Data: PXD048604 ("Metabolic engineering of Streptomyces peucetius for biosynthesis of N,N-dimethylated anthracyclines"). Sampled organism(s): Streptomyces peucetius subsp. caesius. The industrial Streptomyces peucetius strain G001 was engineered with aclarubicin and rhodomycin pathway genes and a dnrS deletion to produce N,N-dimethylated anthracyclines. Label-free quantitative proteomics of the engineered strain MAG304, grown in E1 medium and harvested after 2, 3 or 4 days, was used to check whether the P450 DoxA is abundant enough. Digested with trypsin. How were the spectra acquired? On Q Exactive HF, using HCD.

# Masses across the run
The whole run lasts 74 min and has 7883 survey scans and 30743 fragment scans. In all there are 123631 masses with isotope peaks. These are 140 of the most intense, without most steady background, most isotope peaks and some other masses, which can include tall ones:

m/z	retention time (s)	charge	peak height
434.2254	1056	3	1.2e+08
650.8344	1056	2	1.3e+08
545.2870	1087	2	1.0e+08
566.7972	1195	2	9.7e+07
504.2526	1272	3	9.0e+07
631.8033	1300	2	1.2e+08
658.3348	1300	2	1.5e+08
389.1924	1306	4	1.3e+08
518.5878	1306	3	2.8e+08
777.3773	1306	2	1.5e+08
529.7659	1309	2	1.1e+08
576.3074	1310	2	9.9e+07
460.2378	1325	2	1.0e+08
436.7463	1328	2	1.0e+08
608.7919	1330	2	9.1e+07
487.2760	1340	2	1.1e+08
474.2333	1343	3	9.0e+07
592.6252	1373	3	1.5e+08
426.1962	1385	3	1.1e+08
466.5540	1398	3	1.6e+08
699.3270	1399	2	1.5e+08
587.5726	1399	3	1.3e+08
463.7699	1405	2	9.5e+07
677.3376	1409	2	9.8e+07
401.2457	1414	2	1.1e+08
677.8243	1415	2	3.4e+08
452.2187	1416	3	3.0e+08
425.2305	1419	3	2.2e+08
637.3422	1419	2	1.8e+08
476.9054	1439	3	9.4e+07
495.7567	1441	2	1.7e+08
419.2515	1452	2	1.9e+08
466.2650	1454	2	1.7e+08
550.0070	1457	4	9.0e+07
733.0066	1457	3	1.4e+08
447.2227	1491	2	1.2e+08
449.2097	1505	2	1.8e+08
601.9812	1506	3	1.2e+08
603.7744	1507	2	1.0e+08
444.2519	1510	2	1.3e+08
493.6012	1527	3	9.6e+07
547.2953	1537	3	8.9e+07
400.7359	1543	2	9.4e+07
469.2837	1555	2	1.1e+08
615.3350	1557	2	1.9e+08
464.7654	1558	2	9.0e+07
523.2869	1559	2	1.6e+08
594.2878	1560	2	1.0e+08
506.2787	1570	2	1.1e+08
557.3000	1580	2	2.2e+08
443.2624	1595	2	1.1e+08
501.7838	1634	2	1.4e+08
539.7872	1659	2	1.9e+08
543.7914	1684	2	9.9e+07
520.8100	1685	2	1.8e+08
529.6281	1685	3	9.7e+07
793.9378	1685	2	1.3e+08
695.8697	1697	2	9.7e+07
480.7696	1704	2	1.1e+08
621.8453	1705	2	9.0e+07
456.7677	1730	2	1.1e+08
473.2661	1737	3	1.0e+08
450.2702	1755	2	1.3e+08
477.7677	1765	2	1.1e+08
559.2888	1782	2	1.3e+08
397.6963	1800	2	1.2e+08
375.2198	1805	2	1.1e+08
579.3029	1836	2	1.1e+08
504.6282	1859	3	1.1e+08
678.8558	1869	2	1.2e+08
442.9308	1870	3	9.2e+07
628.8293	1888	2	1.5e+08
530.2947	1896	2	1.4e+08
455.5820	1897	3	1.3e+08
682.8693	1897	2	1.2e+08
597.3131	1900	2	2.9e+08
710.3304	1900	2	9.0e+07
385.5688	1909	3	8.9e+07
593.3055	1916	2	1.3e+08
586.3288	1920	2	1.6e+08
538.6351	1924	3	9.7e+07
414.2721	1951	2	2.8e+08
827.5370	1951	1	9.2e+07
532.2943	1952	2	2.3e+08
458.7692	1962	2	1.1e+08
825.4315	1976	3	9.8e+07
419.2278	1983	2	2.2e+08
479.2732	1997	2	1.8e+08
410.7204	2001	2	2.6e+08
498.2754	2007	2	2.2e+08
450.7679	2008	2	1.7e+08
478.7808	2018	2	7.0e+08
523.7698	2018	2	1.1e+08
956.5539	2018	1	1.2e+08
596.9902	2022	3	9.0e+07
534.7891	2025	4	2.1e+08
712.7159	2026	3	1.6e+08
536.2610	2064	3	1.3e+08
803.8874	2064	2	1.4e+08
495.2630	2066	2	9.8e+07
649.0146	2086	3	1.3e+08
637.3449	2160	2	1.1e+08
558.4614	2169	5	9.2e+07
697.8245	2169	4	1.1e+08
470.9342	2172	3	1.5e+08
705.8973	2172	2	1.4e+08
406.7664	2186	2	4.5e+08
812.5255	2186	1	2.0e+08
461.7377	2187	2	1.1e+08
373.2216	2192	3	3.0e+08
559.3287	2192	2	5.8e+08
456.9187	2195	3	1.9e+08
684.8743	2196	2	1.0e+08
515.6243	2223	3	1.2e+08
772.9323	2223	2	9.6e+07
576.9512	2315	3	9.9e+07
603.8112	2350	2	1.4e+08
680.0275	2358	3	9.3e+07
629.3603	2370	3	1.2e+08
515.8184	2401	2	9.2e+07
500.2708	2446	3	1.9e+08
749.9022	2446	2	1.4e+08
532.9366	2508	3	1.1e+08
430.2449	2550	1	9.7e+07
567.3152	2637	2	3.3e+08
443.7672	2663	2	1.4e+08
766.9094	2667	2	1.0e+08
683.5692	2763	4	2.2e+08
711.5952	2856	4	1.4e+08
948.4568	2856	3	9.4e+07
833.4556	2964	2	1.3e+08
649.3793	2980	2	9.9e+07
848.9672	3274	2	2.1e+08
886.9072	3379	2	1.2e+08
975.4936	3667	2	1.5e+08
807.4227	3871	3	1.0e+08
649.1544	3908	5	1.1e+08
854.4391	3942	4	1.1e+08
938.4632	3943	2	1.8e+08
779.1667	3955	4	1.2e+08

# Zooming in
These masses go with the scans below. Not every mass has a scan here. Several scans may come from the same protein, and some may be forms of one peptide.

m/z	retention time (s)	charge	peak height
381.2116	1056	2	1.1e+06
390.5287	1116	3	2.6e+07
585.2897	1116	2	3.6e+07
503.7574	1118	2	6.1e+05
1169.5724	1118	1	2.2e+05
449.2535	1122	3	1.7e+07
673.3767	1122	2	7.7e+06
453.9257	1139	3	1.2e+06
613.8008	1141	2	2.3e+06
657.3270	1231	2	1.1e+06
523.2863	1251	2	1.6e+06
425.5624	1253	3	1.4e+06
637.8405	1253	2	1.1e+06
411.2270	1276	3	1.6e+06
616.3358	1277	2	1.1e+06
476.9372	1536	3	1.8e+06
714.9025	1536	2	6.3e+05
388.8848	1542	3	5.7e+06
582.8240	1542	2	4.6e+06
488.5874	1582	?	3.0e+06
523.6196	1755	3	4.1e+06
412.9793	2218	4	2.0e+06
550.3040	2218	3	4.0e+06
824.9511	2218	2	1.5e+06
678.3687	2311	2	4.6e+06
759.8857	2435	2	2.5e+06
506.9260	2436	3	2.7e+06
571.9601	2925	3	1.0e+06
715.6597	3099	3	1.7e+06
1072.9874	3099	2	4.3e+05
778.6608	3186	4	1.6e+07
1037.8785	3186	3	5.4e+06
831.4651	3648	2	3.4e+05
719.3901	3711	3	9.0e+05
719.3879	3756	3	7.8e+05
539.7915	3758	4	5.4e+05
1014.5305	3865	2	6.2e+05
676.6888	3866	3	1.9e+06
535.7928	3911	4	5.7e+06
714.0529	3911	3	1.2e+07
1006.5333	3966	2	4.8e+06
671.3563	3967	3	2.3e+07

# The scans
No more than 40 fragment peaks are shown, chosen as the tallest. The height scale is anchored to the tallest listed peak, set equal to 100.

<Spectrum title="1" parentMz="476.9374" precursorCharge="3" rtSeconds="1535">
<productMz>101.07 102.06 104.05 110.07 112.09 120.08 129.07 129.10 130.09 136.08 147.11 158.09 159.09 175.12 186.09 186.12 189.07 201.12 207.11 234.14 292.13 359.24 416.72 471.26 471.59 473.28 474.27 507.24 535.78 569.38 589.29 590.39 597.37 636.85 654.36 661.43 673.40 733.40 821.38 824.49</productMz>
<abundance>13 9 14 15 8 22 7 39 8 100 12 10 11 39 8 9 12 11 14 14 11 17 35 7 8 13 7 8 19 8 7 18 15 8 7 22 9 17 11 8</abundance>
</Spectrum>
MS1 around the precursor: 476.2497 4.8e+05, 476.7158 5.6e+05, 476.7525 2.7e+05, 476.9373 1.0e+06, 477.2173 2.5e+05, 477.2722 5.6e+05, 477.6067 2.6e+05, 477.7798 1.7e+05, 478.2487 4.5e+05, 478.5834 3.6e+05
Match: RLVVESRDDLAR
Conf.: very high
Ion assignments: y_1+ +R = 175.12 | y_3+ +LA = 359.24 | y_4+ +D = 474.27 | y_5+ +D = 589.29 | y_7++ +SR = 416.72 | y_11++ = 636.85 | b_5+ = 597.37 | b_9++ = 535.78 | y_1-NH3+ = 158.09 | a_5+ = 569.38 | prec-NH3+++ = 471.26 | immonium E = 102.06 | immonium R-NH3 = 112.09 | prec-NH3+++ iso1 = 471.59

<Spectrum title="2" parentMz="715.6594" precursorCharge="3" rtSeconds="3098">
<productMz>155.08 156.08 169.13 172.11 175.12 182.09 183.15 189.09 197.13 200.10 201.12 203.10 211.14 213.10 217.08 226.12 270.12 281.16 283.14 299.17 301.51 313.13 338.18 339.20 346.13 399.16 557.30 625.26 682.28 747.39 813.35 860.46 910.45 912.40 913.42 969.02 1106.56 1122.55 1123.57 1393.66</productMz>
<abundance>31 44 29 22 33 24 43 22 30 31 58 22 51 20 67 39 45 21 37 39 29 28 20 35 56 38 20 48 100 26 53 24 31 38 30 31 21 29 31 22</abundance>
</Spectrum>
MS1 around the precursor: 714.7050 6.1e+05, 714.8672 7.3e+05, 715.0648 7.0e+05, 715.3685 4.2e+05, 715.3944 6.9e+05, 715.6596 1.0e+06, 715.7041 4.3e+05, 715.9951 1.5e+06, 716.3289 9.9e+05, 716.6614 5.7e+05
Match: TDEIAKVEEAFTEGPEEGGH
Conf.: high
Ion assignments: y_1+ +H = 156.08 | y_2+ +G = 213.10 | y_3+ +G = 270.12 | y_4+ +E = 399.16 | y_6+ +PE = 625.26 | y_6++ = 313.13 | y_7+ +G = 682.28 | b_2+ +TD = 217.08 | b_3+ +E = 346.13 | a_2+ = 189.09

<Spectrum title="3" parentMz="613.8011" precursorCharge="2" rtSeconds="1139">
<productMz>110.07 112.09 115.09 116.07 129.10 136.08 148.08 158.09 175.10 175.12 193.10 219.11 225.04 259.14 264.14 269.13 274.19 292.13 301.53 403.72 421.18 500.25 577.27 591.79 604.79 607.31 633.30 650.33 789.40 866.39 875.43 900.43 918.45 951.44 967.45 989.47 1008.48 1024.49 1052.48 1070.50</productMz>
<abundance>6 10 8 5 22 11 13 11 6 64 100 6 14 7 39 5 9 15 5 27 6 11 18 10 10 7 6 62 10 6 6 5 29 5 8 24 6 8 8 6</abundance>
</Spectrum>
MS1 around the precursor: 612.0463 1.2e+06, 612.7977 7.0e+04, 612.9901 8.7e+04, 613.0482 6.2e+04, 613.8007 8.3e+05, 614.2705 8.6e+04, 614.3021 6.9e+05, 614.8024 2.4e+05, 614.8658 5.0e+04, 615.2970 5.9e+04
Match: [+57.0215]-YAERPGGYTR
Conf.: moderate
Source protein: Large ribosomal subunit protein bL17 (rplQ, A0ABY6IA28), if the peptide is right
Ion assignments: y_1+ +R = 175.12 | y_6+ = 650.33 | y_7++ +R = 403.72 | b_2+ +[+57.0215]-YA = 292.13 | b_3+ +E = 421.18 | b_4+ +R = 577.27 | b_8+ = 951.44 | b_9+ +T = 1052.48 | y_1-NH3+ = 158.09 | y_2-NH3+ = 259.14 | y_6-NH3+ = 633.30 | y_7-NH3+ = 789.40 | y_8-NH3+ = 918.45 | y_9-NH3+ = 989.47 | a_1+ = 193.10 | a_2+ = 264.14 | a_9+ = 1024.49 | prec-H2O++ = 604.79 | immonium R-NH3 = 112.09 | immonium Y = 136.08

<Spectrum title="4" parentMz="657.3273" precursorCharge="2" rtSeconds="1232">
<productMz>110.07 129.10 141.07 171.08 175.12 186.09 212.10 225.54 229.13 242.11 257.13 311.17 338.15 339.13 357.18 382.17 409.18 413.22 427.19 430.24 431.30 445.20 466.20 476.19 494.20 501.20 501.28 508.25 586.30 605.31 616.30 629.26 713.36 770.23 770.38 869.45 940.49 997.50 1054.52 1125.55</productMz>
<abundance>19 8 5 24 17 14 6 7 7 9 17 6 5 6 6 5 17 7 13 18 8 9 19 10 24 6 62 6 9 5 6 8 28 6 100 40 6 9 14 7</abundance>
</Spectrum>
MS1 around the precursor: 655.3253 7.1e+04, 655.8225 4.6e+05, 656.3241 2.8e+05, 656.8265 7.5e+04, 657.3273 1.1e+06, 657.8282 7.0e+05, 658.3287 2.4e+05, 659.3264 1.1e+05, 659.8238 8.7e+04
Match: STAGGAVGPDAPASR
Conf.: very high
Ion assignments: y_1+ +R = 175.12 | y_4+ +PAS = 430.24 | y_5+ +A = 501.28 | y_6+ +D = 616.30 | y_7+ +P = 713.36 | y_7++ = 357.18 | y_8+ +G = 770.38 | y_9+ +V = 869.45 | y_10+ +A = 940.49 | y_11+ +G = 997.50 | y_12+ +G = 1054.52 | y_13+ +A = 1125.55 | b_6+ = 445.20 | y_4-NH3+ = 413.22 | b_2-H2O+ = 171.08 | b_3-H2O+ = 242.11 | b_6-H2O+ = 427.19 | int(AGG) = 186.09 | int(AGGA) = 257.13

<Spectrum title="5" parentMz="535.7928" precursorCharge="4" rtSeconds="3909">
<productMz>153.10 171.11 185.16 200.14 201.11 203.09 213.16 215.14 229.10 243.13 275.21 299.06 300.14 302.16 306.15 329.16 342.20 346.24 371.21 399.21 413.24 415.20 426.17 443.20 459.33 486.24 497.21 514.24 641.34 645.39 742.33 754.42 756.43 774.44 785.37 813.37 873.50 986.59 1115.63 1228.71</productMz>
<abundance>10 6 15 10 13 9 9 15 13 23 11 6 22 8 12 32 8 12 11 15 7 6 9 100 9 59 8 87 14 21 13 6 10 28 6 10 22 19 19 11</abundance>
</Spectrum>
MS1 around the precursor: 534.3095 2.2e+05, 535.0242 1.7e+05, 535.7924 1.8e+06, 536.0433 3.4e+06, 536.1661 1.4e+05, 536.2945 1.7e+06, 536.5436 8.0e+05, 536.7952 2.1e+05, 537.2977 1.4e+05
Match: RGDNAPMAVIELVEGEIAKK
Conf.: very high
Source protein: Large ribosomal subunit protein bL17 (rplQ, A0ABY6IA28)
Ion assignments: y_2+ +KK = 275.21 | y_3+ +A = 346.24 | y_4+ +I = 459.33 | y_6+ +GE = 645.39 | y_7+ +E = 774.44 | y_8+ +V = 873.50 | y_9+ +L = 986.59 | y_10+ +E = 1115.63 | y_11+ +I = 1228.71 | b_3+ +RGD = 329.16 | b_4+ +N = 443.20 | b_5+ +A = 514.24 | b_6++ +P = 306.15 | b_7+ +M = 742.33 | b_8+ +A = 813.37 | y_7-H2O+ = 756.43 | b_4-NH3+ = 426.17 | b_5-NH3+ = 497.21 | a_5+ = 486.24 | a_8+ = 785.37 | int(AV) = 171.11 | int(VI-CO) = 185.16 | int(AK) = 200.14 | int(PM-CO) = 201.11 | int(MA) = 203.09 | int(VI) = 213.16 | int(IE-CO) = 215.14 | int(PM) = 229.10 | int(IE) = 243.13 | int(APM) = 300.14 | int(MAV) = 302.16 | int(VIE) = 342.20 | int(PMAV) = 399.21 | int(AVIE) = 413.24 | int(PMAVIE) = 641.34

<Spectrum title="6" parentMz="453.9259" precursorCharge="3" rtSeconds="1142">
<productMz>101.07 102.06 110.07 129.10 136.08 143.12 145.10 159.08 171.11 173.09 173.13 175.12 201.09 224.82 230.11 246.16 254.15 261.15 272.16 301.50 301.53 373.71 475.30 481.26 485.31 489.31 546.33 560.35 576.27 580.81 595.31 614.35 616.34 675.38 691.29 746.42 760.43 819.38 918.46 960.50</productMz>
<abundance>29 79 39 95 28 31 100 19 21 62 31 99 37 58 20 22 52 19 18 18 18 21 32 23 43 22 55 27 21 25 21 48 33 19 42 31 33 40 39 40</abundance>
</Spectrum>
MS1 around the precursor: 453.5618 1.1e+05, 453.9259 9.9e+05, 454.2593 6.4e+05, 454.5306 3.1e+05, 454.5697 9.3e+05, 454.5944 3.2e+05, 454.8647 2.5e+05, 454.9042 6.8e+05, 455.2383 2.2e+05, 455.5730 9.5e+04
Match: KATVAE[+14.0157]AEAATKR
Conf.: moderate
Source protein: Large ribosomal subunit protein bL17 (rplQ, A0ABY6IA28), if the peptide is right
Ion assignments: y_1+ +R = 175.12 | y_4+ +ATK = 475.30 | y_5+ +A = 546.33 | y_6+ +E = 675.38 | y_7+ +A = 746.42 | y_7++ = 373.71 | y_9+ +AE[+14.0157] = 960.50 | y_11++ +TV = 580.81 | y_12++ +A = 616.34 | b_6+ = 614.35 | int(ATV-H2O) = 254.15 | int(ATV) = 272.16 | immonium E = 102.06

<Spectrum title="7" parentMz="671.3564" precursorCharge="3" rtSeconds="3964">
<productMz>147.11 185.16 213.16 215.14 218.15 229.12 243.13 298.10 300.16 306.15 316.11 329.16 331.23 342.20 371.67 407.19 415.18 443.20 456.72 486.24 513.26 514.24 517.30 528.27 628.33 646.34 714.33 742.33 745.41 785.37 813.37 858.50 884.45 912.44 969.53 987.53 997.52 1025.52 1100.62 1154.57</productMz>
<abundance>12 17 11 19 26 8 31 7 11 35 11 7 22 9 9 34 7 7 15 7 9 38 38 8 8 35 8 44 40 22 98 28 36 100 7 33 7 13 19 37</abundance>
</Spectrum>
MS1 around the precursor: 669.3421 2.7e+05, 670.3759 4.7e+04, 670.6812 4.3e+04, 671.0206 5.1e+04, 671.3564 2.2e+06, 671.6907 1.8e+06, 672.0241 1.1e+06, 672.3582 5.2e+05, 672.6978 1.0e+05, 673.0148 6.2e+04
Compared with scan 5, this peptide measures about 128.09 Da lighter. The peaks in common include that scan's b_3+, b_4+, b_5+, b_6++, b_7+ and b_8+. Shifted by that mass: that scan's y_2+ to 147.11 (y_1+ here), y_3+ to 218.15 (y_2+ here), y_4+ to 331.23 (y_3+ here), y_6+ to 517.30 (y_5+ here), y_7+ to 646.34 (y_6+ here).
Match: RGDNAPMAVIELVEGEIAK
Conf.: very high
Source protein: Large ribosomal subunit protein bL17 (rplQ, A0ABY6IA28)
Ion assignments: y_1+ +K = 147.11 | y_2+ +A = 218.15 | y_3+ +I = 331.23 | y_5+ +GE = 517.30 | y_6+ +E = 646.34 | y_7+ +V = 745.41 | y_8+ +L = 858.50 | y_9+ +E = 987.53 | y_10+ +I = 1100.62 | b_3+ +RGD = 329.16 | b_4+ +N = 443.20 | b_5+ +A = 514.24 | b_6++ +P = 306.15 | b_7+ +M = 742.33 | b_7++ = 371.67 | b_8+ +A = 813.37 | b_8++ = 407.19 | b_9+ +V = 912.44 | b_9++ = 456.72 | b_10+ +I = 1025.52 | b_10++ = 513.26 | b_11+ +E = 1154.57 | y_6-H2O+ = 628.33 | y_9-H2O+ = 969.53 | a_5+ = 486.24 | a_7+ = 714.33 | a_8+ = 785.37 | a_9+ = 884.45 | a_10+ = 997.52 | int(VI-CO) = 185.16 | int(VI) = 213.16 | int(IE-CO) = 215.14 | int(VE) = 229.12 | int(IE) = 243.13 | int(EGE-H2O) = 298.10 | int(EGE) = 316.11 | int(VIE) = 342.20 | int(VEGE) = 415.18

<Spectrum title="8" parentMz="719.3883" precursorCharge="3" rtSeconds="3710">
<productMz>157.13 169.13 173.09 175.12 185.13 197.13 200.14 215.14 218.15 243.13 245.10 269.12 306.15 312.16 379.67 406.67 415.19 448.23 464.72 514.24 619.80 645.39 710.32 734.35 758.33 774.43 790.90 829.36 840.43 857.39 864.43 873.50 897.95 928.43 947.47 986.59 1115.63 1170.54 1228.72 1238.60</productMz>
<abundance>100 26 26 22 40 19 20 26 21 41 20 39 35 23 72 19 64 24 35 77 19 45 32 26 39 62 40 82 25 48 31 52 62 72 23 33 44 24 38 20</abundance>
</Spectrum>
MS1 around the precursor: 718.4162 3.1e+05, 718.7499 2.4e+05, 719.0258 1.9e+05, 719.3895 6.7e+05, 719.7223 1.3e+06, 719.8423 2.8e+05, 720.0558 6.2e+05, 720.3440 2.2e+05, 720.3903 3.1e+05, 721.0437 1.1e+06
Against scan 5, the neutral mass is about 16.00 Da heavier. The peaks in common include scan 5's b_5+, b_6++, y_6+, y_7+, y_8+, y_9+, y_10+ and y_11+. Shifted by that mass: that scan's b_7+ to 758.33, b_8+ to 829.36.
Match: RGDNAPM[+15.9949]AVIELVEGEIAKK
Conf.: very high
Source protein: Large ribosomal subunit protein bL17 (rplQ, A0ABY6IA28)
Ion assignments: y_6+ = 645.39 | y_7+ +E = 774.43 | y_8+ +V = 873.50 | y_9+ +L = 986.59 | y_10+ +E = 1115.63 | y_11+ +I = 1228.72 | b_5+ = 514.24 | b_6++ +P = 306.15 | b_7+ +M[+15.9949] = 758.33 | b_7++ = 379.67 | b_8+ +A = 829.36 | b_8++ = 415.19 | b_9+ +V = 928.43 | b_9++ = 464.72 | b_8-NH3++ = 406.67 | b_9-CH4SO+ = 864.43 | int(IA-CO) = 157.13 | int(IA) = 185.13 | int(AK) = 200.14 | int(IE-CO) = 215.14 | int(IE) = 243.13 | int(PM[+15.9949]) = 245.10

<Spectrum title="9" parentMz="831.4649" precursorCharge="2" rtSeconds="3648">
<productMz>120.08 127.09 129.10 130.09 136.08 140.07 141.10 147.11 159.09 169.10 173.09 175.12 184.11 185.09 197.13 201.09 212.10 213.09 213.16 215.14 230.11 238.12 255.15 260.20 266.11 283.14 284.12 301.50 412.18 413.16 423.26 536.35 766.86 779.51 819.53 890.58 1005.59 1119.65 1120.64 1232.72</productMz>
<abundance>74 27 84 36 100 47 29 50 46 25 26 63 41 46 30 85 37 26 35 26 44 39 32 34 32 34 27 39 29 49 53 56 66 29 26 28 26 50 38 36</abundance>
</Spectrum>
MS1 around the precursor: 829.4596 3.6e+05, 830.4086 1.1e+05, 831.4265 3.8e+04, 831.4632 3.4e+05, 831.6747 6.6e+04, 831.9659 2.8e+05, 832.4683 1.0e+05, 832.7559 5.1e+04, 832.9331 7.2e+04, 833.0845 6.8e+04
Match: QTAELNDAGLILYLK
Conf.: very high
Source protein: Metal ABC transporter substrate-binding protein (OGH68_11365, A0ABY6I4X5)
Ion assignments: y_1+ +K = 147.11 | y_2+ +L = 260.20 | y_3+ +Y = 423.26 | y_4+ +L = 536.35 | y_7+ +GLI = 819.53 | y_8+ +A = 890.58 | y_9+ +D = 1005.59 | y_10+ +N = 1119.65 | y_11+ +L = 1232.72 | b_2+ +QT = 230.11 | y_1-H2O+ = 129.10 | y_1-NH3+ = 130.09 | b_2-H2O+ = 212.10 | b_2-NH3+ = 213.09 | b_3-H2O+ = 283.14 | b_3-NH3+ = 284.12 | b_4-H2O+ = 412.18 | b_4-NH3+ = 413.16 | int(TA) = 173.09 | int(AE) = 201.09 | immonium Y = 136.08

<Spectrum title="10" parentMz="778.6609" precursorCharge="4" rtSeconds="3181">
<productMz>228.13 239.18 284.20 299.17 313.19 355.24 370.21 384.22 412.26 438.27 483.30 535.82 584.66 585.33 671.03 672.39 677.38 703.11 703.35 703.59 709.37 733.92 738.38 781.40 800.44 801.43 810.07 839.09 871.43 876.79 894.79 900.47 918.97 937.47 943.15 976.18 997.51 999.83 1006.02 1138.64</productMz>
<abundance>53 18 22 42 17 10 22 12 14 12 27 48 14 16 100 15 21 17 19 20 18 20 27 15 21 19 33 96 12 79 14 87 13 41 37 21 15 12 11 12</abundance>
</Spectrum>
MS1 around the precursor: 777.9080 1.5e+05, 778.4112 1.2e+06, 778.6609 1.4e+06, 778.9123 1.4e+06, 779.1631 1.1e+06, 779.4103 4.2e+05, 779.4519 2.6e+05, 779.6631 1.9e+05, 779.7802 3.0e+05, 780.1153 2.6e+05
Match: LAVQALSSQSN[+0.9840]GSDREIPADRLEVAVLDR picked at isotope +1
Conf.: high
Ion assignments: y_7+ = 801.43 | y_9++ +RL = 535.82 | y_12++ +PAD = 677.38 | y_13++ +I = 733.92 | y_15+++ +RE = 584.66 | y_18++ +GSD = 1006.02 | y_18+++ = 671.03 | y_19+++ +N[+0.9840] = 709.37 | y_20+++ +S = 738.38 | y_22+++ +SQ = 810.07 | y_23+++ +S = 839.09 | y_24+++ +L = 876.79 | y_25+++ +A = 900.47 | y_26+++ +Q = 943.15 | y_27+++ +V = 976.18 | y_28+++ +A = 999.83 | b_3+ +LAV = 284.20 | b_4+ +Q = 412.26 | b_5+ +A = 483.30 | y_18-NH3++ = 997.51 | b_18-H2O++ = 918.97 | int(VQ) = 228.13 | int(AVQ) = 299.17 | int(QAL) = 313.19 | int(AVQA) = 370.21

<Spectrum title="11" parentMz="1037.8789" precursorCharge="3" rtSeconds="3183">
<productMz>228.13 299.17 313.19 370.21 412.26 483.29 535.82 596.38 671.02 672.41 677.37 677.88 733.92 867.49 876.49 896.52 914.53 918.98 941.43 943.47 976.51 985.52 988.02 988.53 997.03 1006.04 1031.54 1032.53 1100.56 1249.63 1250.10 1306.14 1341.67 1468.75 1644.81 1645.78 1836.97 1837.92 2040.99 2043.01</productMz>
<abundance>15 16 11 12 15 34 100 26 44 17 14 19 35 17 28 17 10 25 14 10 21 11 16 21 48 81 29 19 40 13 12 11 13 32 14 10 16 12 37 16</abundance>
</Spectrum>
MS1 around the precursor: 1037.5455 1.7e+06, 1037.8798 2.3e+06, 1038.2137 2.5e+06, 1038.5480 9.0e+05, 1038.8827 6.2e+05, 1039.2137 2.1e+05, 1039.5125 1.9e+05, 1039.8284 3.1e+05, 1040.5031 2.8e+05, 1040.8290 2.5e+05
Match: LAVQALSSQSN[+0.9840]GSDREIPADRLEVAVLDR picked at isotope +1
Conf.: high
Ion assignments: y_6+ = 672.41 | y_8+ +LE = 914.53 | y_9++ +R = 535.82 | y_12++ +PAD = 677.37 | y_13++ +I = 733.92 | y_15++ +RE = 876.49 | y_18++ +GSD = 1006.04 | b_4+ = 412.26 | b_5+ +A = 483.29 | b_6+ +L = 596.38 | b_10+ = 985.52 | b_11+ +N[+0.9840] = 1100.56 | b_20+ = 2040.99 | b_28++ = 1468.75 | y_8-H2O+ = 896.52 | y_15-H2O++ = 867.49 | y_18-H2O++ = 997.03 | y_23-NH3++ = 1249.63 | y_24-NH3++ = 1306.14 | y_25-NH3++ = 1341.67 | b_18-NH3+ = 1837.92 | prec-H2O+++ = 1031.54 | int(VQ) = 228.13 | int(AVQ) = 299.17 | int(QAL) = 313.19 | int(AVQA) = 370.21

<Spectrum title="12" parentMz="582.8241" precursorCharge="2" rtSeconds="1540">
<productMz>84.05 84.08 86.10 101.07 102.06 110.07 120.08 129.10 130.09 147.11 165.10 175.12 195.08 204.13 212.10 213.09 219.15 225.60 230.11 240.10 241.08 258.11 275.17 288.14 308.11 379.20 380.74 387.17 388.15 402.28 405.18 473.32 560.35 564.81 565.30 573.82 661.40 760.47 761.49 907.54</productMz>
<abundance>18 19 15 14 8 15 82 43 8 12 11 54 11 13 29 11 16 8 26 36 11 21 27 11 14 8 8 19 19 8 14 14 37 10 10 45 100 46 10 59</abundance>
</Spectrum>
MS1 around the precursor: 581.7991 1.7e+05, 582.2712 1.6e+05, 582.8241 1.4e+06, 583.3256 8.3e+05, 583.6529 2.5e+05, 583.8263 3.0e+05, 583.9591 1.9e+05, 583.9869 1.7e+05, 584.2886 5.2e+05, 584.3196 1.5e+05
Match: QEFVTSAVKR
Conf.: very high
Ion assignments: y_1+ +R = 175.12 | y_3+ +VK = 402.28 | y_4+ +A = 473.32 | y_5+ +S = 560.35 | y_6+ +T = 661.40 | y_7+ +V = 760.47 | y_7++ = 380.74 | y_8+ +F = 907.54 | b_2+ +QE = 258.11 | b_3+ +F = 405.18 | b_2-H2O+ = 240.10 | b_2-NH3+ = 241.08 | b_3-H2O+ = 387.17 | b_3-NH3+ = 388.15 | a_1+ = 101.07 | a_2+ = 230.11 | prec-H2O++ = 573.82 | immonium E-H2O = 84.05 | immonium K-NH3 = 84.08 | immonium E = 102.06 | immonium F = 120.08

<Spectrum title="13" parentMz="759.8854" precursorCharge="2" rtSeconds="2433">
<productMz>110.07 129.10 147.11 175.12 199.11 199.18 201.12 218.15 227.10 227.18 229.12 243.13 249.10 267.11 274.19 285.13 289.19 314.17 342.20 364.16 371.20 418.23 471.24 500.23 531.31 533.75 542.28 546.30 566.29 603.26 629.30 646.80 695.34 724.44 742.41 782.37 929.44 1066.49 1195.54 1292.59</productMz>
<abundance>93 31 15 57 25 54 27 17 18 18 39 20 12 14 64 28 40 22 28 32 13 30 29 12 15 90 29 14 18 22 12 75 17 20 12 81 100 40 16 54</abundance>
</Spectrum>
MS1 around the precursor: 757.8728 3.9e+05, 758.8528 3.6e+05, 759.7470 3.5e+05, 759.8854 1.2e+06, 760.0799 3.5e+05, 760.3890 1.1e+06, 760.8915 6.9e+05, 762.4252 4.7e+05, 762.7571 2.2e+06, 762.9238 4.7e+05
Match: LLPEHFSEYEVR
Conf.: very high
Ion assignments: y_1+ +R = 175.12 | y_2+ +V = 274.19 | y_4+ +YE = 566.29 | y_5+ +E = 695.34 | y_6+ +S = 782.37 | y_7+ +F = 929.44 | y_8+ +H = 1066.49 | y_8++ = 533.75 | y_9+ +E = 1195.54 | y_10+ +P = 1292.59 | y_10++ = 646.80 | b_2+ +LL = 227.18 | a_2+ = 199.18 | int(PE-CO) = 199.11 | int(EV-CO) = 201.12 | int(PE) = 227.10 | int(EV) = 229.12 | int(EH-H2O) = 249.10 | int(EH) = 267.11 | int(HF) = 285.13 | int(PEH) = 364.16 | immonium H = 110.07

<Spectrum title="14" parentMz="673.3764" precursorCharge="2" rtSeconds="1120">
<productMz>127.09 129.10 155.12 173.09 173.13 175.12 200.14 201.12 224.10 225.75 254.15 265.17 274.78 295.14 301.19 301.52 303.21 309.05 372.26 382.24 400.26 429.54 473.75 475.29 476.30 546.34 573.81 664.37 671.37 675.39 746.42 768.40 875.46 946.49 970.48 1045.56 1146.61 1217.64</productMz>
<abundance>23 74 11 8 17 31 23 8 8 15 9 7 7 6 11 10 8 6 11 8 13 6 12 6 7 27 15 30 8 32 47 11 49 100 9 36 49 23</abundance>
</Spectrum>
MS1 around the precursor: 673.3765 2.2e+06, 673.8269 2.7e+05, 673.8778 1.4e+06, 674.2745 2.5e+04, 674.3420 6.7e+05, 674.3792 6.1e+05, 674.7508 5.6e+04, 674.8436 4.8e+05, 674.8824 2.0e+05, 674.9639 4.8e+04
Match: KATVAEAEAATKR
Conf.: very high
Source protein: Large ribosomal subunit protein bL17 (rplQ, A0ABY6IA28)
Ion assignments: y_1+ +R = 175.12 | y_2+ +K = 303.21 | y_4+ +AT = 475.29 | y_5+ +A = 546.34 | y_6+ +E = 675.39 | y_7+ +A = 746.42 | y_8+ +E = 875.46 | y_9+ +A = 946.49 | y_9++ = 473.75 | y_10+ +V = 1045.56 | y_11+ +T = 1146.61 | y_11++ = 573.81 | y_12+ +A = 1217.64 | b_2+ +KA = 200.14 | b_3+ +T = 301.19 | b_4+ +V = 400.26 | b_7+ +AEA = 671.37 | b_4-H2O+ = 382.24 | a_4+ = 372.26 | prec-H2O++ = 664.37 | int(AT) = 173.09 | int(TV-CO) = 173.13 | int(TV) = 201.12

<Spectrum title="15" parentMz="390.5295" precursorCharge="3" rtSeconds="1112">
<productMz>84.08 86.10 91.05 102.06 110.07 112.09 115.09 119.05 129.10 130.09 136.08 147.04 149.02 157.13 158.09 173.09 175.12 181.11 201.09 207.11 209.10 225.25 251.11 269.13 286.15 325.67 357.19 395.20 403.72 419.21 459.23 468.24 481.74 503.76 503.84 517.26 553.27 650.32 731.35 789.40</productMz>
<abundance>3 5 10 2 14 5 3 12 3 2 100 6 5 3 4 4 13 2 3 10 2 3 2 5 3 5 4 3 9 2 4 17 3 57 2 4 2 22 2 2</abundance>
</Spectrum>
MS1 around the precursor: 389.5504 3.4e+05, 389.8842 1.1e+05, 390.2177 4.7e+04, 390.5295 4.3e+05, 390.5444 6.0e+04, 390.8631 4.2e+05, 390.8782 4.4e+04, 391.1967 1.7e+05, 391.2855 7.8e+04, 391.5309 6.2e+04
Match: YAERPGGYTR
Conf.: very high
Source protein: Large ribosomal subunit protein bL17 (rplQ, A0ABY6IA28)
Ion assignments: y_1+ +R = 175.12 | y_5+ = 553.27 | y_6+ +P = 650.32 | y_6++ = 325.67 | y_7++ +R = 403.72 | y_8++ +E = 468.24 | y_9++ +A = 503.76 | b_7+ = 731.35 | y_1-NH3+ = 158.09 | y_7-NH3+ = 789.40 | y_7-NH3++ = 395.20 | y_8-H2O++ = 459.23 | a_2+ = 207.11 | int(AE-CO) = 173.09 | int(AE) = 201.09 | int(ER) = 286.15 | int(AER) = 357.19 | immonium E = 102.06 | immonium R-NH3 = 112.09 | immonium Y = 136.08

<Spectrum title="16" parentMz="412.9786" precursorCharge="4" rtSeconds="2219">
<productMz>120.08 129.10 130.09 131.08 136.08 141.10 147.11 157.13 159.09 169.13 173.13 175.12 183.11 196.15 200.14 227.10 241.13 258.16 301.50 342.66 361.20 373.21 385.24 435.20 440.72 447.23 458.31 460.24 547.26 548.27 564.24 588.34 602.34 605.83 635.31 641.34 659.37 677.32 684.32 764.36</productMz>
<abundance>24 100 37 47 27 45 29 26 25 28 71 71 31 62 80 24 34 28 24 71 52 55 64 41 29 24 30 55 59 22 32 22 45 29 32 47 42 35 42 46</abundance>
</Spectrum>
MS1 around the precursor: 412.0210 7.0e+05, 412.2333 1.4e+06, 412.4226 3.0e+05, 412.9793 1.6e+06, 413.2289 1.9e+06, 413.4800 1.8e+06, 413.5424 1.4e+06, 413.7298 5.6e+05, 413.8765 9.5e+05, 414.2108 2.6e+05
Match: SIRYDELLAKSPEK
Conf.: very high
Ion assignments: y_1+ +K = 147.11 | y_3+ +PE = 373.21 | y_4+ +S = 460.24 | y_5+ +K = 588.34 | y_6+ +A = 659.37 | y_7+++ +L = 258.16 | b_5+ = 635.31 | b_6+ +E = 764.36 | y_1-H2O+ = 129.10 | y_1-NH3+ = 130.09 | b_2-H2O+ = 183.11 | a_2+ = 173.13 | int(RYD) = 435.20 | int(RYDE) = 564.24 | immonium Y = 136.08

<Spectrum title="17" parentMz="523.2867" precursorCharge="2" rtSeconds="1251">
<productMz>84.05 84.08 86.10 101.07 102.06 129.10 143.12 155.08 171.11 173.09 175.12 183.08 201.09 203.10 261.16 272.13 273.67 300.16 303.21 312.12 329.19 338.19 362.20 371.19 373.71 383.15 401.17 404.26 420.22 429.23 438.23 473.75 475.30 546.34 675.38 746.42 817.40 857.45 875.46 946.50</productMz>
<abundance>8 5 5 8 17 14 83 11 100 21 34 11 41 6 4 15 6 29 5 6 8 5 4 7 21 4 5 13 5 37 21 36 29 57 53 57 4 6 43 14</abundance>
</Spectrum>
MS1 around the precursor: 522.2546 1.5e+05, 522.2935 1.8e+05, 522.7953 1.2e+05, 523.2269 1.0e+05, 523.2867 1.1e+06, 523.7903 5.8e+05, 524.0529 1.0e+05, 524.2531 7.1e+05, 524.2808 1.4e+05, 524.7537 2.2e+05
Relative to scan 14, this peptide measures about 300.18 Da lighter. Shared peaks include scan 14's y_2+, y_4+, y_5+, y_6+, y_7+, y_8+, y_9+ and y_9++. Shifted by that mass: that scan's b_7+ to 371.19 (b_4+ here).
Match: VAEAEAATKR
Conf.: very high
Source protein: Large ribosomal subunit protein bL17 (rplQ, A0ABY6IA28)
Ion assignments: y_1+ +R = 175.12 | y_2+ +K = 303.21 | y_3+ +T = 404.26 | y_4+ +A = 475.30 | y_5+ +A = 546.34 | y_5++ = 273.67 | y_6+ +E = 675.38 | y_6++ = 338.19 | y_7+ +A = 746.42 | y_7++ = 373.71 | y_8+ +E = 875.46 | y_8++ = 438.23 | y_9+ +A = 946.50 | y_9++ = 473.75 | b_2+ +VA = 171.11 | b_3+ +E = 300.16 | b_4+ +A = 371.19 | y_6-H2O++ = 329.19 | y_8-H2O+ = 857.45 | y_8-H2O++ = 429.23 | a_2+ = 143.12 | int(AT-H2O) = 155.08 | int(AT) = 173.09 | int(AE-H2O) = 183.08 | int(AE) = 201.09 | int(AEA) = 272.13 | int(AEAE) = 401.17 | immonium E-H2O = 84.05 | immonium K-NH3 = 84.08 | immonium E = 102.06

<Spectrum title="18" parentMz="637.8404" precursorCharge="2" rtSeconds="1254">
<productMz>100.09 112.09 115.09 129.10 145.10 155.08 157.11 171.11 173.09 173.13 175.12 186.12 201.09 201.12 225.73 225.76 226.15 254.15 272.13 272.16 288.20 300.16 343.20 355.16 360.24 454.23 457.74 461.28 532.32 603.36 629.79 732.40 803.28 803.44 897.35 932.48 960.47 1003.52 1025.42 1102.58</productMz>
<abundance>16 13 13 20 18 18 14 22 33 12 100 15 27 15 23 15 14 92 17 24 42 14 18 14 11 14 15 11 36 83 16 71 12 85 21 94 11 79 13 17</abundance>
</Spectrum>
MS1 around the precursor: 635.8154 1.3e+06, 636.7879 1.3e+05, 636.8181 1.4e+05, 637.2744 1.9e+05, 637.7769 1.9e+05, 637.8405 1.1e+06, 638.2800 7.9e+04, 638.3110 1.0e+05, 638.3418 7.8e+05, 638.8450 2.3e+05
Match: ATVAEAEAATK[+57.0215]R
Conf.: high
Source protein: Large ribosomal subunit protein bL17 (rplQ, A0ABY6IA28)
Ion assignments: y_1+ +R = 175.12 | y_2+ +K[+57.0215] = 360.24 | y_3+ +T = 461.28 | y_4+ +A = 532.32 | y_5+ +A = 603.36 | y_6+ +E = 732.40 | y_7+ +A = 803.44 | y_8+ +E = 932.48 | y_9+ +A = 1003.52 | y_10+ +V = 1102.58 | b_2+ +AT = 173.09 | b_3+ +V = 272.16 | b_4+ +A = 343.20 | y_1-H2O+ = 157.11 | y_8-H2O++ = 457.74 | b_2-H2O+ = 155.08 | b_3-H2O+ = 254.15 | b_5-H2O+ = 454.23 | a_2+ = 145.10 | int(VA) = 171.11 | int(TV-CO) = 173.13 | int(AE) = 201.09 | int(TV) = 201.12 | int(AEA) = 272.13 | int(VAE) = 300.16 | immonium R-NH3 = 112.09

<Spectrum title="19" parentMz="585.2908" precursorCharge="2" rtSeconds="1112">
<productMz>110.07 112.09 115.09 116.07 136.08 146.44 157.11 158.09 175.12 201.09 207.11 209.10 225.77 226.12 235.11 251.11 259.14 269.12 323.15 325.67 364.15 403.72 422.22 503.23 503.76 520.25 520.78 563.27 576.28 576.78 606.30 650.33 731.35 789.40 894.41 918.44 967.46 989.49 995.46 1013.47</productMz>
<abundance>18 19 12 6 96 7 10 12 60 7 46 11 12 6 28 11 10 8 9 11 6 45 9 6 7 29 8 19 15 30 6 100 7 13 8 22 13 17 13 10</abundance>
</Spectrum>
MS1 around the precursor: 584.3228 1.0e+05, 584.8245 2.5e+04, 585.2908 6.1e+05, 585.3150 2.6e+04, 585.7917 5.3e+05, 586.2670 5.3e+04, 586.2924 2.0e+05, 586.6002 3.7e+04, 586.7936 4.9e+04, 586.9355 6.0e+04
Same neutral mass as scan 15, at another charge and at about the same time. Recurring here: scan 15's b_7+, y_1+, y_6+, y_6++, y_7++ and y_9++.
Match: YAERPGGYTR
Conf.: very high
Source protein: Large ribosomal subunit protein bL17 (rplQ, A0ABY6IA28)
Ion assignments: y_1+ +R = 175.12 | y_6+ = 650.33 | y_6++ = 325.67 | y_7++ +R = 403.72 | y_9++ +AE = 503.76 | b_2+ +YA = 235.11 | b_3+ +E = 364.15 | b_4+ +R = 520.25 | b_7+ +PGG = 731.35 | b_8+ +Y = 894.41 | b_9+ +T = 995.46 | y_1-H2O+ = 157.11 | y_1-NH3+ = 158.09 | y_2-NH3+ = 259.14 | y_7-NH3+ = 789.40 | y_8-NH3+ = 918.44 | y_9-NH3+ = 989.49 | b_4-NH3+ = 503.23 | a_2+ = 207.11 | a_9+ = 967.46 | prec-H2O++ = 576.28 | prec-NH3++ = 576.78 | int(AE) = 201.09 | immonium R-NH3 = 112.09 | immonium Y = 136.08

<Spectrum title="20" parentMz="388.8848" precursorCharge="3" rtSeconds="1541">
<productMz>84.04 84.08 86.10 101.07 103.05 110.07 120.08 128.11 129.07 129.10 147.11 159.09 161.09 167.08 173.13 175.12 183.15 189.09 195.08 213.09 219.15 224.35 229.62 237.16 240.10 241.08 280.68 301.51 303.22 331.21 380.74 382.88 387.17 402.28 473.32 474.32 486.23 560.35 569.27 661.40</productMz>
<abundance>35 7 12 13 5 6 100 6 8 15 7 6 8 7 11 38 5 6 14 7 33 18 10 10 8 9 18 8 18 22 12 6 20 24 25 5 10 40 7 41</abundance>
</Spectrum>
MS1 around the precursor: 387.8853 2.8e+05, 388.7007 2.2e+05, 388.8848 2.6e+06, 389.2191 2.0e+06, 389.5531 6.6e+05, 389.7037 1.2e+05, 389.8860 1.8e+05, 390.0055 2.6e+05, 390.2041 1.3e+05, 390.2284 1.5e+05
The same neutral mass as scan 12, at another charge and at about the same time. Recurring here: that scan's y_1+, y_3+, y_4+, y_5+, y_6+ and y_7++.
Match: QEFVTSAVKR
Conf.: very high
Ion assignments: y_1+ +R = 175.12 | y_2+ +K = 303.22 | y_3+ +V = 402.28 | y_4+ +A = 473.32 | y_4++ = 237.16 | y_5+ +S = 560.35 | y_5++ = 280.68 | y_6+ +T = 661.40 | y_6++ = 331.21 | y_7++ +V = 380.74 | b_2-H2O+ = 240.10 | b_2-NH3+ = 241.08 | b_3-H2O+ = 387.17 | b_4-H2O+ = 486.23 | a_1+ = 101.07 | prec-H2O+++ = 382.88 | int(TS-CO) = 161.09 | int(TS) = 189.09 | immonium E-H2O = 84.04 | immonium K-NH3 = 84.08 | immonium F = 120.08

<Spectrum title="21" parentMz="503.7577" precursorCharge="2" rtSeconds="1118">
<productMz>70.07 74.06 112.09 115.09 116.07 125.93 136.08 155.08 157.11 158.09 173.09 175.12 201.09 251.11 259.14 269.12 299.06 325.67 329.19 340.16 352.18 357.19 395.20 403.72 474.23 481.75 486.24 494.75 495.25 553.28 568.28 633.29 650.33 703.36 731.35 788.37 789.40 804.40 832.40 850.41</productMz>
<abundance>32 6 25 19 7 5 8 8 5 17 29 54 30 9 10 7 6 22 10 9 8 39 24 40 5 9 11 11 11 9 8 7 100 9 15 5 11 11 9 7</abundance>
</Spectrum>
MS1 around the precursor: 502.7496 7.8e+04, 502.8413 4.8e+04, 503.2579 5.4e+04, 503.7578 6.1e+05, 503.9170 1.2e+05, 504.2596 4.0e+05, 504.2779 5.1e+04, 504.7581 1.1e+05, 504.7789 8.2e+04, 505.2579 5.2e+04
Compared with scan 15, this peptide measures about 163.07 Da lighter. The two peak together, so the shorter may have broken off the longer in the ion source. The peaks in common include scan 15's y_1+, y_5+, y_6+, y_6++ and y_7++. Shifted by that mass: scan 15's b_7+ to 568.28 (b_6+ here).
Match: AERPGGYTR
Conf.: very high
Source protein: Large ribosomal subunit protein bL17 (rplQ, A0ABY6IA28)
Ion assignments: y_1+ +R = 175.12 | y_5+ = 553.28 | y_6+ +P = 650.33 | y_6++ = 325.67 | y_7++ +R = 403.72 | b_2+ +AE = 201.09 | b_3+ +R = 357.19 | b_6+ +PGG = 568.28 | b_7+ +Y = 731.35 | b_8+ +T = 832.40 | y_1-H2O+ = 157.11 | y_1-NH3+ = 158.09 | y_2-NH3+ = 259.14 | y_6-NH3+ = 633.29 | y_7-NH3+ = 789.40 | y_7-NH3++ = 395.20 | b_3-NH3+ = 340.16 | a_2+ = 173.09 | a_3+ = 329.19 | a_7+ = 703.36 | a_8+ = 804.40 | prec-H2O++ = 494.75 | prec-NH3++ = 495.25 | int(PG) = 155.08 | immonium P = 70.07 | immonium T = 74.06 | immonium R-NH3 = 112.09 | immonium Y = 136.08

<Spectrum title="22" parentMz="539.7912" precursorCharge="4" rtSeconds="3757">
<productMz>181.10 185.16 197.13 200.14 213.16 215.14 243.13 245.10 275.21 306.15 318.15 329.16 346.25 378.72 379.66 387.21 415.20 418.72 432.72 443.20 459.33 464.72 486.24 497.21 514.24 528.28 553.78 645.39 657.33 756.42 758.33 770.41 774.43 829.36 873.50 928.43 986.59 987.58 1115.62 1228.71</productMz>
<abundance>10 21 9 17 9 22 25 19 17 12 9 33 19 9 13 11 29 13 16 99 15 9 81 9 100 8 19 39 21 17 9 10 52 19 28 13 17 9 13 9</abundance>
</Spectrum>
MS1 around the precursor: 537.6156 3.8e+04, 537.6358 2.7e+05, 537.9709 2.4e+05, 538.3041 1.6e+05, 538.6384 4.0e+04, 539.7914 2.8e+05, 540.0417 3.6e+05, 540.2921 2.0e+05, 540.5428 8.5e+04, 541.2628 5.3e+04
The same neutral mass as scan 8, at another charge. Shared peaks include that scan's b_9+, b_9++, y_6+, y_7+, y_8+, y_9+, y_10+ and y_11+.
Match: RGDNAPM[+15.9949]AVIELVEGEIAKK
Conf.: very high
Source protein: Large ribosomal subunit protein bL17 (rplQ, A0ABY6IA28)
Ion assignments: y_2+ +KK = 275.21 | y_3+ +A = 346.25 | y_4+ +I = 459.33 | y_6+ +GE = 645.39 | y_7+ +E = 774.43 | y_8+ +V = 873.50 | y_9+ +L = 986.59 | y_10+ +E = 1115.62 | y_11+ +I = 1228.71 | b_3+ +RGD = 329.16 | b_4+ +N = 443.20 | b_5+ +A = 514.24 | b_6++ +P = 306.15 | b_7+ +M[+15.9949] = 758.33 | b_7++ = 379.66 | b_8+ +A = 829.36 | b_9+ +V = 928.43 | b_9++ = 464.72 | y_7-H2O+ = 756.42 | y_7-H2O++ = 378.72 | b_5-NH3+ = 497.21 | a_5+ = 486.24 | int(VI-CO) = 185.16 | int(AK) = 200.14 | int(VI) = 213.16 | int(IE-CO) = 215.14 | int(IE) = 243.13 | int(PM[+15.9949]) = 245.10 | int(M[+15.9949]AV) = 318.15 | int(PM[+15.9949]AVI) = 528.28 | int(PM[+15.9949]AVIE) = 657.33

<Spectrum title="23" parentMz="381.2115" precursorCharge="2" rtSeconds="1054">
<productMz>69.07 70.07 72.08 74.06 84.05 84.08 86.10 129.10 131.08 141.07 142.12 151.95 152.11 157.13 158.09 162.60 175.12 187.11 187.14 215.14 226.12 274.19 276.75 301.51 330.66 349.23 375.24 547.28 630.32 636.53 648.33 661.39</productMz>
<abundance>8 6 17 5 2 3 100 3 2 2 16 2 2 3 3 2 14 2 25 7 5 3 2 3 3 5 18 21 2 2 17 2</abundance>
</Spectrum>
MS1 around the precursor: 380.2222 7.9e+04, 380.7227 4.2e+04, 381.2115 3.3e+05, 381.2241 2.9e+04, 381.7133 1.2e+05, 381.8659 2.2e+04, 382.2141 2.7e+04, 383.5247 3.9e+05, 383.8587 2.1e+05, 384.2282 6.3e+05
Match: ITGDTVR
Conf.: high
Ion assignments: y_1+ +R = 175.12 | y_2+ +V = 274.19 | y_3+ +T = 375.24 | y_5+ +GD = 547.28 | y_6+ +T = 648.33 | b_2+ +IT = 215.14 | y_1-NH3+ = 158.09 | a_2+ = 187.14 | immonium V = 72.08 | immonium T = 74.06 | immonium L/I = 86.10

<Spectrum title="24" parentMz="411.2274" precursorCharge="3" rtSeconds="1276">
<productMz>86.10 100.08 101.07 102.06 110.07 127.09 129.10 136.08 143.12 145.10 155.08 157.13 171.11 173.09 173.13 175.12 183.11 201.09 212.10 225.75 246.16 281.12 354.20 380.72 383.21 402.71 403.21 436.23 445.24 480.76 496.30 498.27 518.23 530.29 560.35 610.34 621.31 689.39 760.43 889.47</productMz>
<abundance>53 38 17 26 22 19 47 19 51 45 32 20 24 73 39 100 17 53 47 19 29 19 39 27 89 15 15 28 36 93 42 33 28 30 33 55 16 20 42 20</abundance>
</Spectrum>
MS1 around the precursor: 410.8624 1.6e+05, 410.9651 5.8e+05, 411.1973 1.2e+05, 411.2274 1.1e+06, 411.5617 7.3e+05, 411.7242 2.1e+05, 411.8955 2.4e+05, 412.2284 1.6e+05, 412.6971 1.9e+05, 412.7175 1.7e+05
Compared with scan 18, the neutral mass is about 43.01 Da lighter. The peaks in common include that scan's b_2+ and y_1+. Shifted by that mass: scan 18's y_5+ to 560.35, y_6+ to 689.39, y_7+ to 760.43, y_8+ to 889.47.
Match: ATVAEAEAATK[+14.0157]R
Conf.: high
Source protein: Large ribosomal subunit protein bL17 (rplQ, A0ABY6IA28)
Ion assignments: y_1+ +R = 175.12 | y_5+ = 560.35 | y_6+ +E = 689.39 | y_7+ +A = 760.43 | y_7++ = 380.72 | y_8+ +E = 889.47 | y_8++ = 445.24 | y_9++ +A = 480.76 | y_10++ +V = 530.29 | b_2+ +AT = 173.09 | y_8-H2O++ = 436.23 | b_2-H2O+ = 155.08 | a_2+ = 145.10 | immonium E = 102.06

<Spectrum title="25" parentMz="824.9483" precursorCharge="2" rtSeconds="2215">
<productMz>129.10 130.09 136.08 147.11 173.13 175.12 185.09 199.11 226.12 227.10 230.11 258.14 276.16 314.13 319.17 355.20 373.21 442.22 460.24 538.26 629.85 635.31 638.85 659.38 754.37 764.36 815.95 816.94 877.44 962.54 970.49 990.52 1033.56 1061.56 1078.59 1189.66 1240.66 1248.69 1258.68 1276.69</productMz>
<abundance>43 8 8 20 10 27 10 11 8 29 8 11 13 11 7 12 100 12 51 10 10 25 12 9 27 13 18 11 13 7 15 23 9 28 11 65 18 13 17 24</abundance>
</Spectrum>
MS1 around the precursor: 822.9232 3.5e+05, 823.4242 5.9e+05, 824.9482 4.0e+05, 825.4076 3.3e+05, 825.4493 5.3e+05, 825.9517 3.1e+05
Same neutral mass as scan 16, at another charge and at about the same time. Recurring here: scan 16's b_5+, b_6+, y_1+, y_3+, y_4+ and y_6+.
Match: SIRYDELLAKSPEK
Conf.: very high
Ion assignments: y_1+ +K = 147.11 | y_2+ +E = 276.16 | y_3+ +P = 373.21 | y_4+ +S = 460.24 | y_6+ +AK = 659.38 | b_5+ = 635.31 | b_6+ +E = 764.36 | b_7+ +L = 877.44 | b_8+ +L = 990.52 | b_9+ +A = 1061.56 | b_10+ +K = 1189.66 | b_11+ +S = 1276.69 | b_11++ = 638.85 | y_1-H2O+ = 129.10 | y_1-NH3+ = 130.09 | y_2-H2O+ = 258.14 | y_3-H2O+ = 355.20 | b_11-H2O+ = 1258.68 | b_11-H2O++ = 629.85 | a_2+ = 173.13 | a_8+ = 962.54 | a_11+ = 1248.69 | prec-H2O++ = 815.95 | int(SP) = 185.09 | int(PE-CO) = 199.11 | int(PE) = 227.10 | int(SPE) = 314.13 | immonium Y = 136.08

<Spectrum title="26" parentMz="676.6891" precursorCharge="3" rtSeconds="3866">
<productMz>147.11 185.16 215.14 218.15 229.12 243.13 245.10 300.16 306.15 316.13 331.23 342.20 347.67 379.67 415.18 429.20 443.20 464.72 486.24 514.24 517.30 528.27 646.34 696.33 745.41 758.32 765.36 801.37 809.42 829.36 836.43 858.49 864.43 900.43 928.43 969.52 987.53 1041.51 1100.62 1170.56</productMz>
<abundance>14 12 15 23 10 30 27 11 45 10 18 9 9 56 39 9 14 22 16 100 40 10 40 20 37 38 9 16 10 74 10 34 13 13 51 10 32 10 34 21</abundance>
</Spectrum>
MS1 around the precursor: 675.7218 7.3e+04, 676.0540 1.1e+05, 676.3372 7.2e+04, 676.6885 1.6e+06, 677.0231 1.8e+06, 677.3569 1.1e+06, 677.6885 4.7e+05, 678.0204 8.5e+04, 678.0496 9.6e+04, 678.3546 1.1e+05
Compared with scan 7, this peptide measures about 16.00 Da heavier. Shared peaks include that scan's y_2+, y_3+, y_5+, y_6+, y_7+, y_8+, y_9+ and y_10+. Moved by the same mass, divided by the ion's charge: that scan's b_7+ to 758.32, b_7++ to 379.67, b_8+ to 829.36, b_8++ to 415.18, b_9+ to 928.43.
Match: RGDNAPM[+15.9949]AVIELVEGEIAK
Conf.: very high
Source protein: Large ribosomal subunit protein bL17 (rplQ, A0ABY6IA28)
Ion assignments: y_1+ +K = 147.11 | y_2+ +A = 218.15 | y_3+ +I = 331.23 | y_5+ +GE = 517.30 | y_6+ +E = 646.34 | y_7+ +V = 745.41 | y_8+ +L = 858.49 | y_9+ +E = 987.53 | y_10+ +I = 1100.62 | b_4+ = 443.20 | b_5+ +A = 514.24 | b_6++ +P = 306.15 | b_7+ +M[+15.9949] = 758.32 | b_7++ = 379.67 | b_8+ +A = 829.36 | b_8++ = 415.18 | b_9+ +V = 928.43 | b_9++ = 464.72 | b_10+ +I = 1041.51 | b_11+ +E = 1170.56 | y_9-H2O+ = 969.52 | b_8-CH4SO+ = 765.36 | b_9-CH4SO+ = 864.43 | a_5+ = 486.24 | a_8+ = 801.37 | a_9+ = 900.43 | int(IE-CO) = 215.14 | int(VE) = 229.12 | int(IE) = 243.13 | int(PM[+15.9949]) = 245.10 | int(GEI) = 300.16 | int(VIE) = 342.20 | int(EGEI) = 429.20

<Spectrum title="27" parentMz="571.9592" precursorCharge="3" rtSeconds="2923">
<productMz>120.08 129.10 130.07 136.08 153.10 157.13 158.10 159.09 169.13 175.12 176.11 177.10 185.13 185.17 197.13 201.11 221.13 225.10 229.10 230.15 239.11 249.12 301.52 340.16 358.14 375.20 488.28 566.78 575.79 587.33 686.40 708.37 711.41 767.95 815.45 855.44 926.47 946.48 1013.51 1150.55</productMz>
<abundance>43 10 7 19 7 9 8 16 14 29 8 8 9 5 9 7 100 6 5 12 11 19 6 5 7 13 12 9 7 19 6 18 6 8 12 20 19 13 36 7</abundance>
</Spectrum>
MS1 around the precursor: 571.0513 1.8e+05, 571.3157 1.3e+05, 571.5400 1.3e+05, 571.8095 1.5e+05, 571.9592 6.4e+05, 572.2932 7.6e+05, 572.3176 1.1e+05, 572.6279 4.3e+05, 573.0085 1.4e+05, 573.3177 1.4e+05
Match: TFITTHSAFGYLAER
Conf.: very high
Source protein: Metal ABC transporter substrate-binding protein (OGH68_11365, A0ABY6I4X5)
Ion assignments: y_1+ +R = 175.12 | y_3+ +AE = 375.20 | y_4+ +L = 488.28 | y_6+ +GY = 708.37 | y_7+ +F = 855.44 | y_8+ +A = 926.47 | y_9+ +S = 1013.51 | y_10+ +H = 1150.55 | y_10++ = 575.79 | b_2+ +TF = 249.12 | y_10-H2O++ = 566.78 | a_2+ = 221.13 | int(LA-CO) = 157.13 | int(LA) = 185.13 | int(HS) = 225.10 | int(TH) = 239.11 | int(TTH) = 340.16 | immonium F = 120.08 | immonium Y = 136.08

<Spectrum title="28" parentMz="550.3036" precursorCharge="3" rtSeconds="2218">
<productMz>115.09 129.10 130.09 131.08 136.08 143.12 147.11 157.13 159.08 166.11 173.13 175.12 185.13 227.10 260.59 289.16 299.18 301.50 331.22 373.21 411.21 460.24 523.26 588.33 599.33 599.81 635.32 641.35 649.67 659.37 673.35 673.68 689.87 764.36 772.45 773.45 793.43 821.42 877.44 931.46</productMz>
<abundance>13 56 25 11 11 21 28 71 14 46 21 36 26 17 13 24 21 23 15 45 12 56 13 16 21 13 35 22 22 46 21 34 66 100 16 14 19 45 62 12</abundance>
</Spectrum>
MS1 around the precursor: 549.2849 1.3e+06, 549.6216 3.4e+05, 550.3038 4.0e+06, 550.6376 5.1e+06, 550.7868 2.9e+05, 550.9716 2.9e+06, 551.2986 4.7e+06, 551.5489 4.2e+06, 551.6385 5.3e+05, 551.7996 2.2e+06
The same neutral mass as scan 16, in a different charge state and at about the same time. Shared peaks include that scan's b_5+, b_6+, y_1+, y_3+, y_4+, y_5+ and y_6+.
Match: SIRYDELLAKSPEK
Conf.: very high
Ion assignments: y_1+ +K = 147.11 | y_3+ +PE = 373.21 | y_4+ +S = 460.24 | y_5+ +K = 588.33 | y_6+ +A = 659.37 | y_7+ +L = 772.45 | b_5+ = 635.32 | b_6+ +E = 764.36 | b_7+ +L = 877.44 | y_1-H2O+ = 129.10 | y_1-NH3+ = 130.09 | a_2+ = 173.13 | immonium Y = 136.08

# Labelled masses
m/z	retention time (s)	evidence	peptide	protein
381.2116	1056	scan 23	ITGDTVR	-
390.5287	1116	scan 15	YAERPGGYTR	rplQ
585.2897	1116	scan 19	YAERPGGYTR	rplQ
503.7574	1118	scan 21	AERPGGYTR	rplQ
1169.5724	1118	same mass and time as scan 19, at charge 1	YAERPGGYTR	rplQ
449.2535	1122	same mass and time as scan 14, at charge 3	KATVAEAEAATKR	rplQ
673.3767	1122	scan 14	KATVAEAEAATKR	rplQ
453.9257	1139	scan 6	KATVAE[+14.0157]AEAATKR (uncertain)	rplQ, if the peptide is right
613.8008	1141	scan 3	[+57.0215]-YAERPGGYTR (uncertain)	rplQ, if the peptide is right
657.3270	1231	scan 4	STAGGAVGPDAPASR	-
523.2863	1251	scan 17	VAEAEAATKR	rplQ
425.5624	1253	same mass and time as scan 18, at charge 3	ATVAEAEAATK[+57.0215]R	rplQ
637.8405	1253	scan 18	ATVAEAEAATK[+57.0215]R	rplQ
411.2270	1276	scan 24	ATVAEAEAATK[+14.0157]R	rplQ
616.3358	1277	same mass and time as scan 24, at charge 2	ATVAEAEAATK[+14.0157]R	rplQ
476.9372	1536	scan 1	RLVVESRDDLAR	-
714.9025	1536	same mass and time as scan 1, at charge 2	RLVVESRDDLAR	-
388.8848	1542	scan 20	QEFVTSAVKR	-
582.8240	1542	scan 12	QEFVTSAVKR	-
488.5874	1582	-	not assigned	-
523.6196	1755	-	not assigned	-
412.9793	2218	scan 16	SIRYDELLAKSPEK	-
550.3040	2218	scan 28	SIRYDELLAKSPEK	-
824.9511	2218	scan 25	SIRYDELLAKSPEK	-
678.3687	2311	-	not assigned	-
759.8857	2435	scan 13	LLPEHFSEYEVR	-
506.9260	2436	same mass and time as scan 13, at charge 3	LLPEHFSEYEVR	-
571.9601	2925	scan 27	TFITTHSAFGYLAER	Metal ABC transporter substrate-binding protein (A0ABY6I4X5)
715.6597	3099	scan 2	TDEIAKVEEAFTEGPEEGGH	-
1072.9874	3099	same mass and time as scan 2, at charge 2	TDEIAKVEEAFTEGPEEGGH	-
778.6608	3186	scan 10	LAVQALSSQSN[+0.9840]GSDREIPADRLEVAVLDR picked at isotope +1	-
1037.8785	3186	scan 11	LAVQALSSQSN[+0.9840]GSDREIPADRLEVAVLDR picked at isotope +1	-
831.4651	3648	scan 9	QTAELNDAGLILYLK	Metal ABC transporter substrate-binding protein (A0ABY6I4X5)
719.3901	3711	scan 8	RGDNAPM[+15.9949]AVIELVEGEIAKK	rplQ
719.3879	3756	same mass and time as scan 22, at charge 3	RGDNAPM[+15.9949]AVIELVEGEIAKK	rplQ
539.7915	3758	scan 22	RGDNAPM[+15.9949]AVIELVEGEIAKK	rplQ
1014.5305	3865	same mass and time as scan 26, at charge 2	RGDNAPM[+15.9949]AVIELVEGEIAK	rplQ
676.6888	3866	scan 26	RGDNAPM[+15.9949]AVIELVEGEIAK	rplQ
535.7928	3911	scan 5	RGDNAPMAVIELVEGEIAKK	rplQ
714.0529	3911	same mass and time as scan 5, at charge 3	RGDNAPMAVIELVEGEIAKK	rplQ
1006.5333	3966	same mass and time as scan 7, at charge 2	RGDNAPMAVIELVEGEIAK	rplQ
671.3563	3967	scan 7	RGDNAPMAVIELVEGEIAK	rplQ

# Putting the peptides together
- Scans 5, 7, 8, 14, 15, 17, 18, 19, 21, 22, 24 and 26: 7 peptides of Large ribosomal subunit protein bL17 (rplQ, A0ABY6IA28). These scans cover residues 87-96 and 104-135 of its 174 residues. Scans 3 and 6 may belong here too.
- Scans 9 and 27: 2 peptides of Metal ABC transporter substrate-binding protein (OGH68_11365, A0ABY6I4X5). These scans cover residues 83-97 and 218-232 of its 327 residues.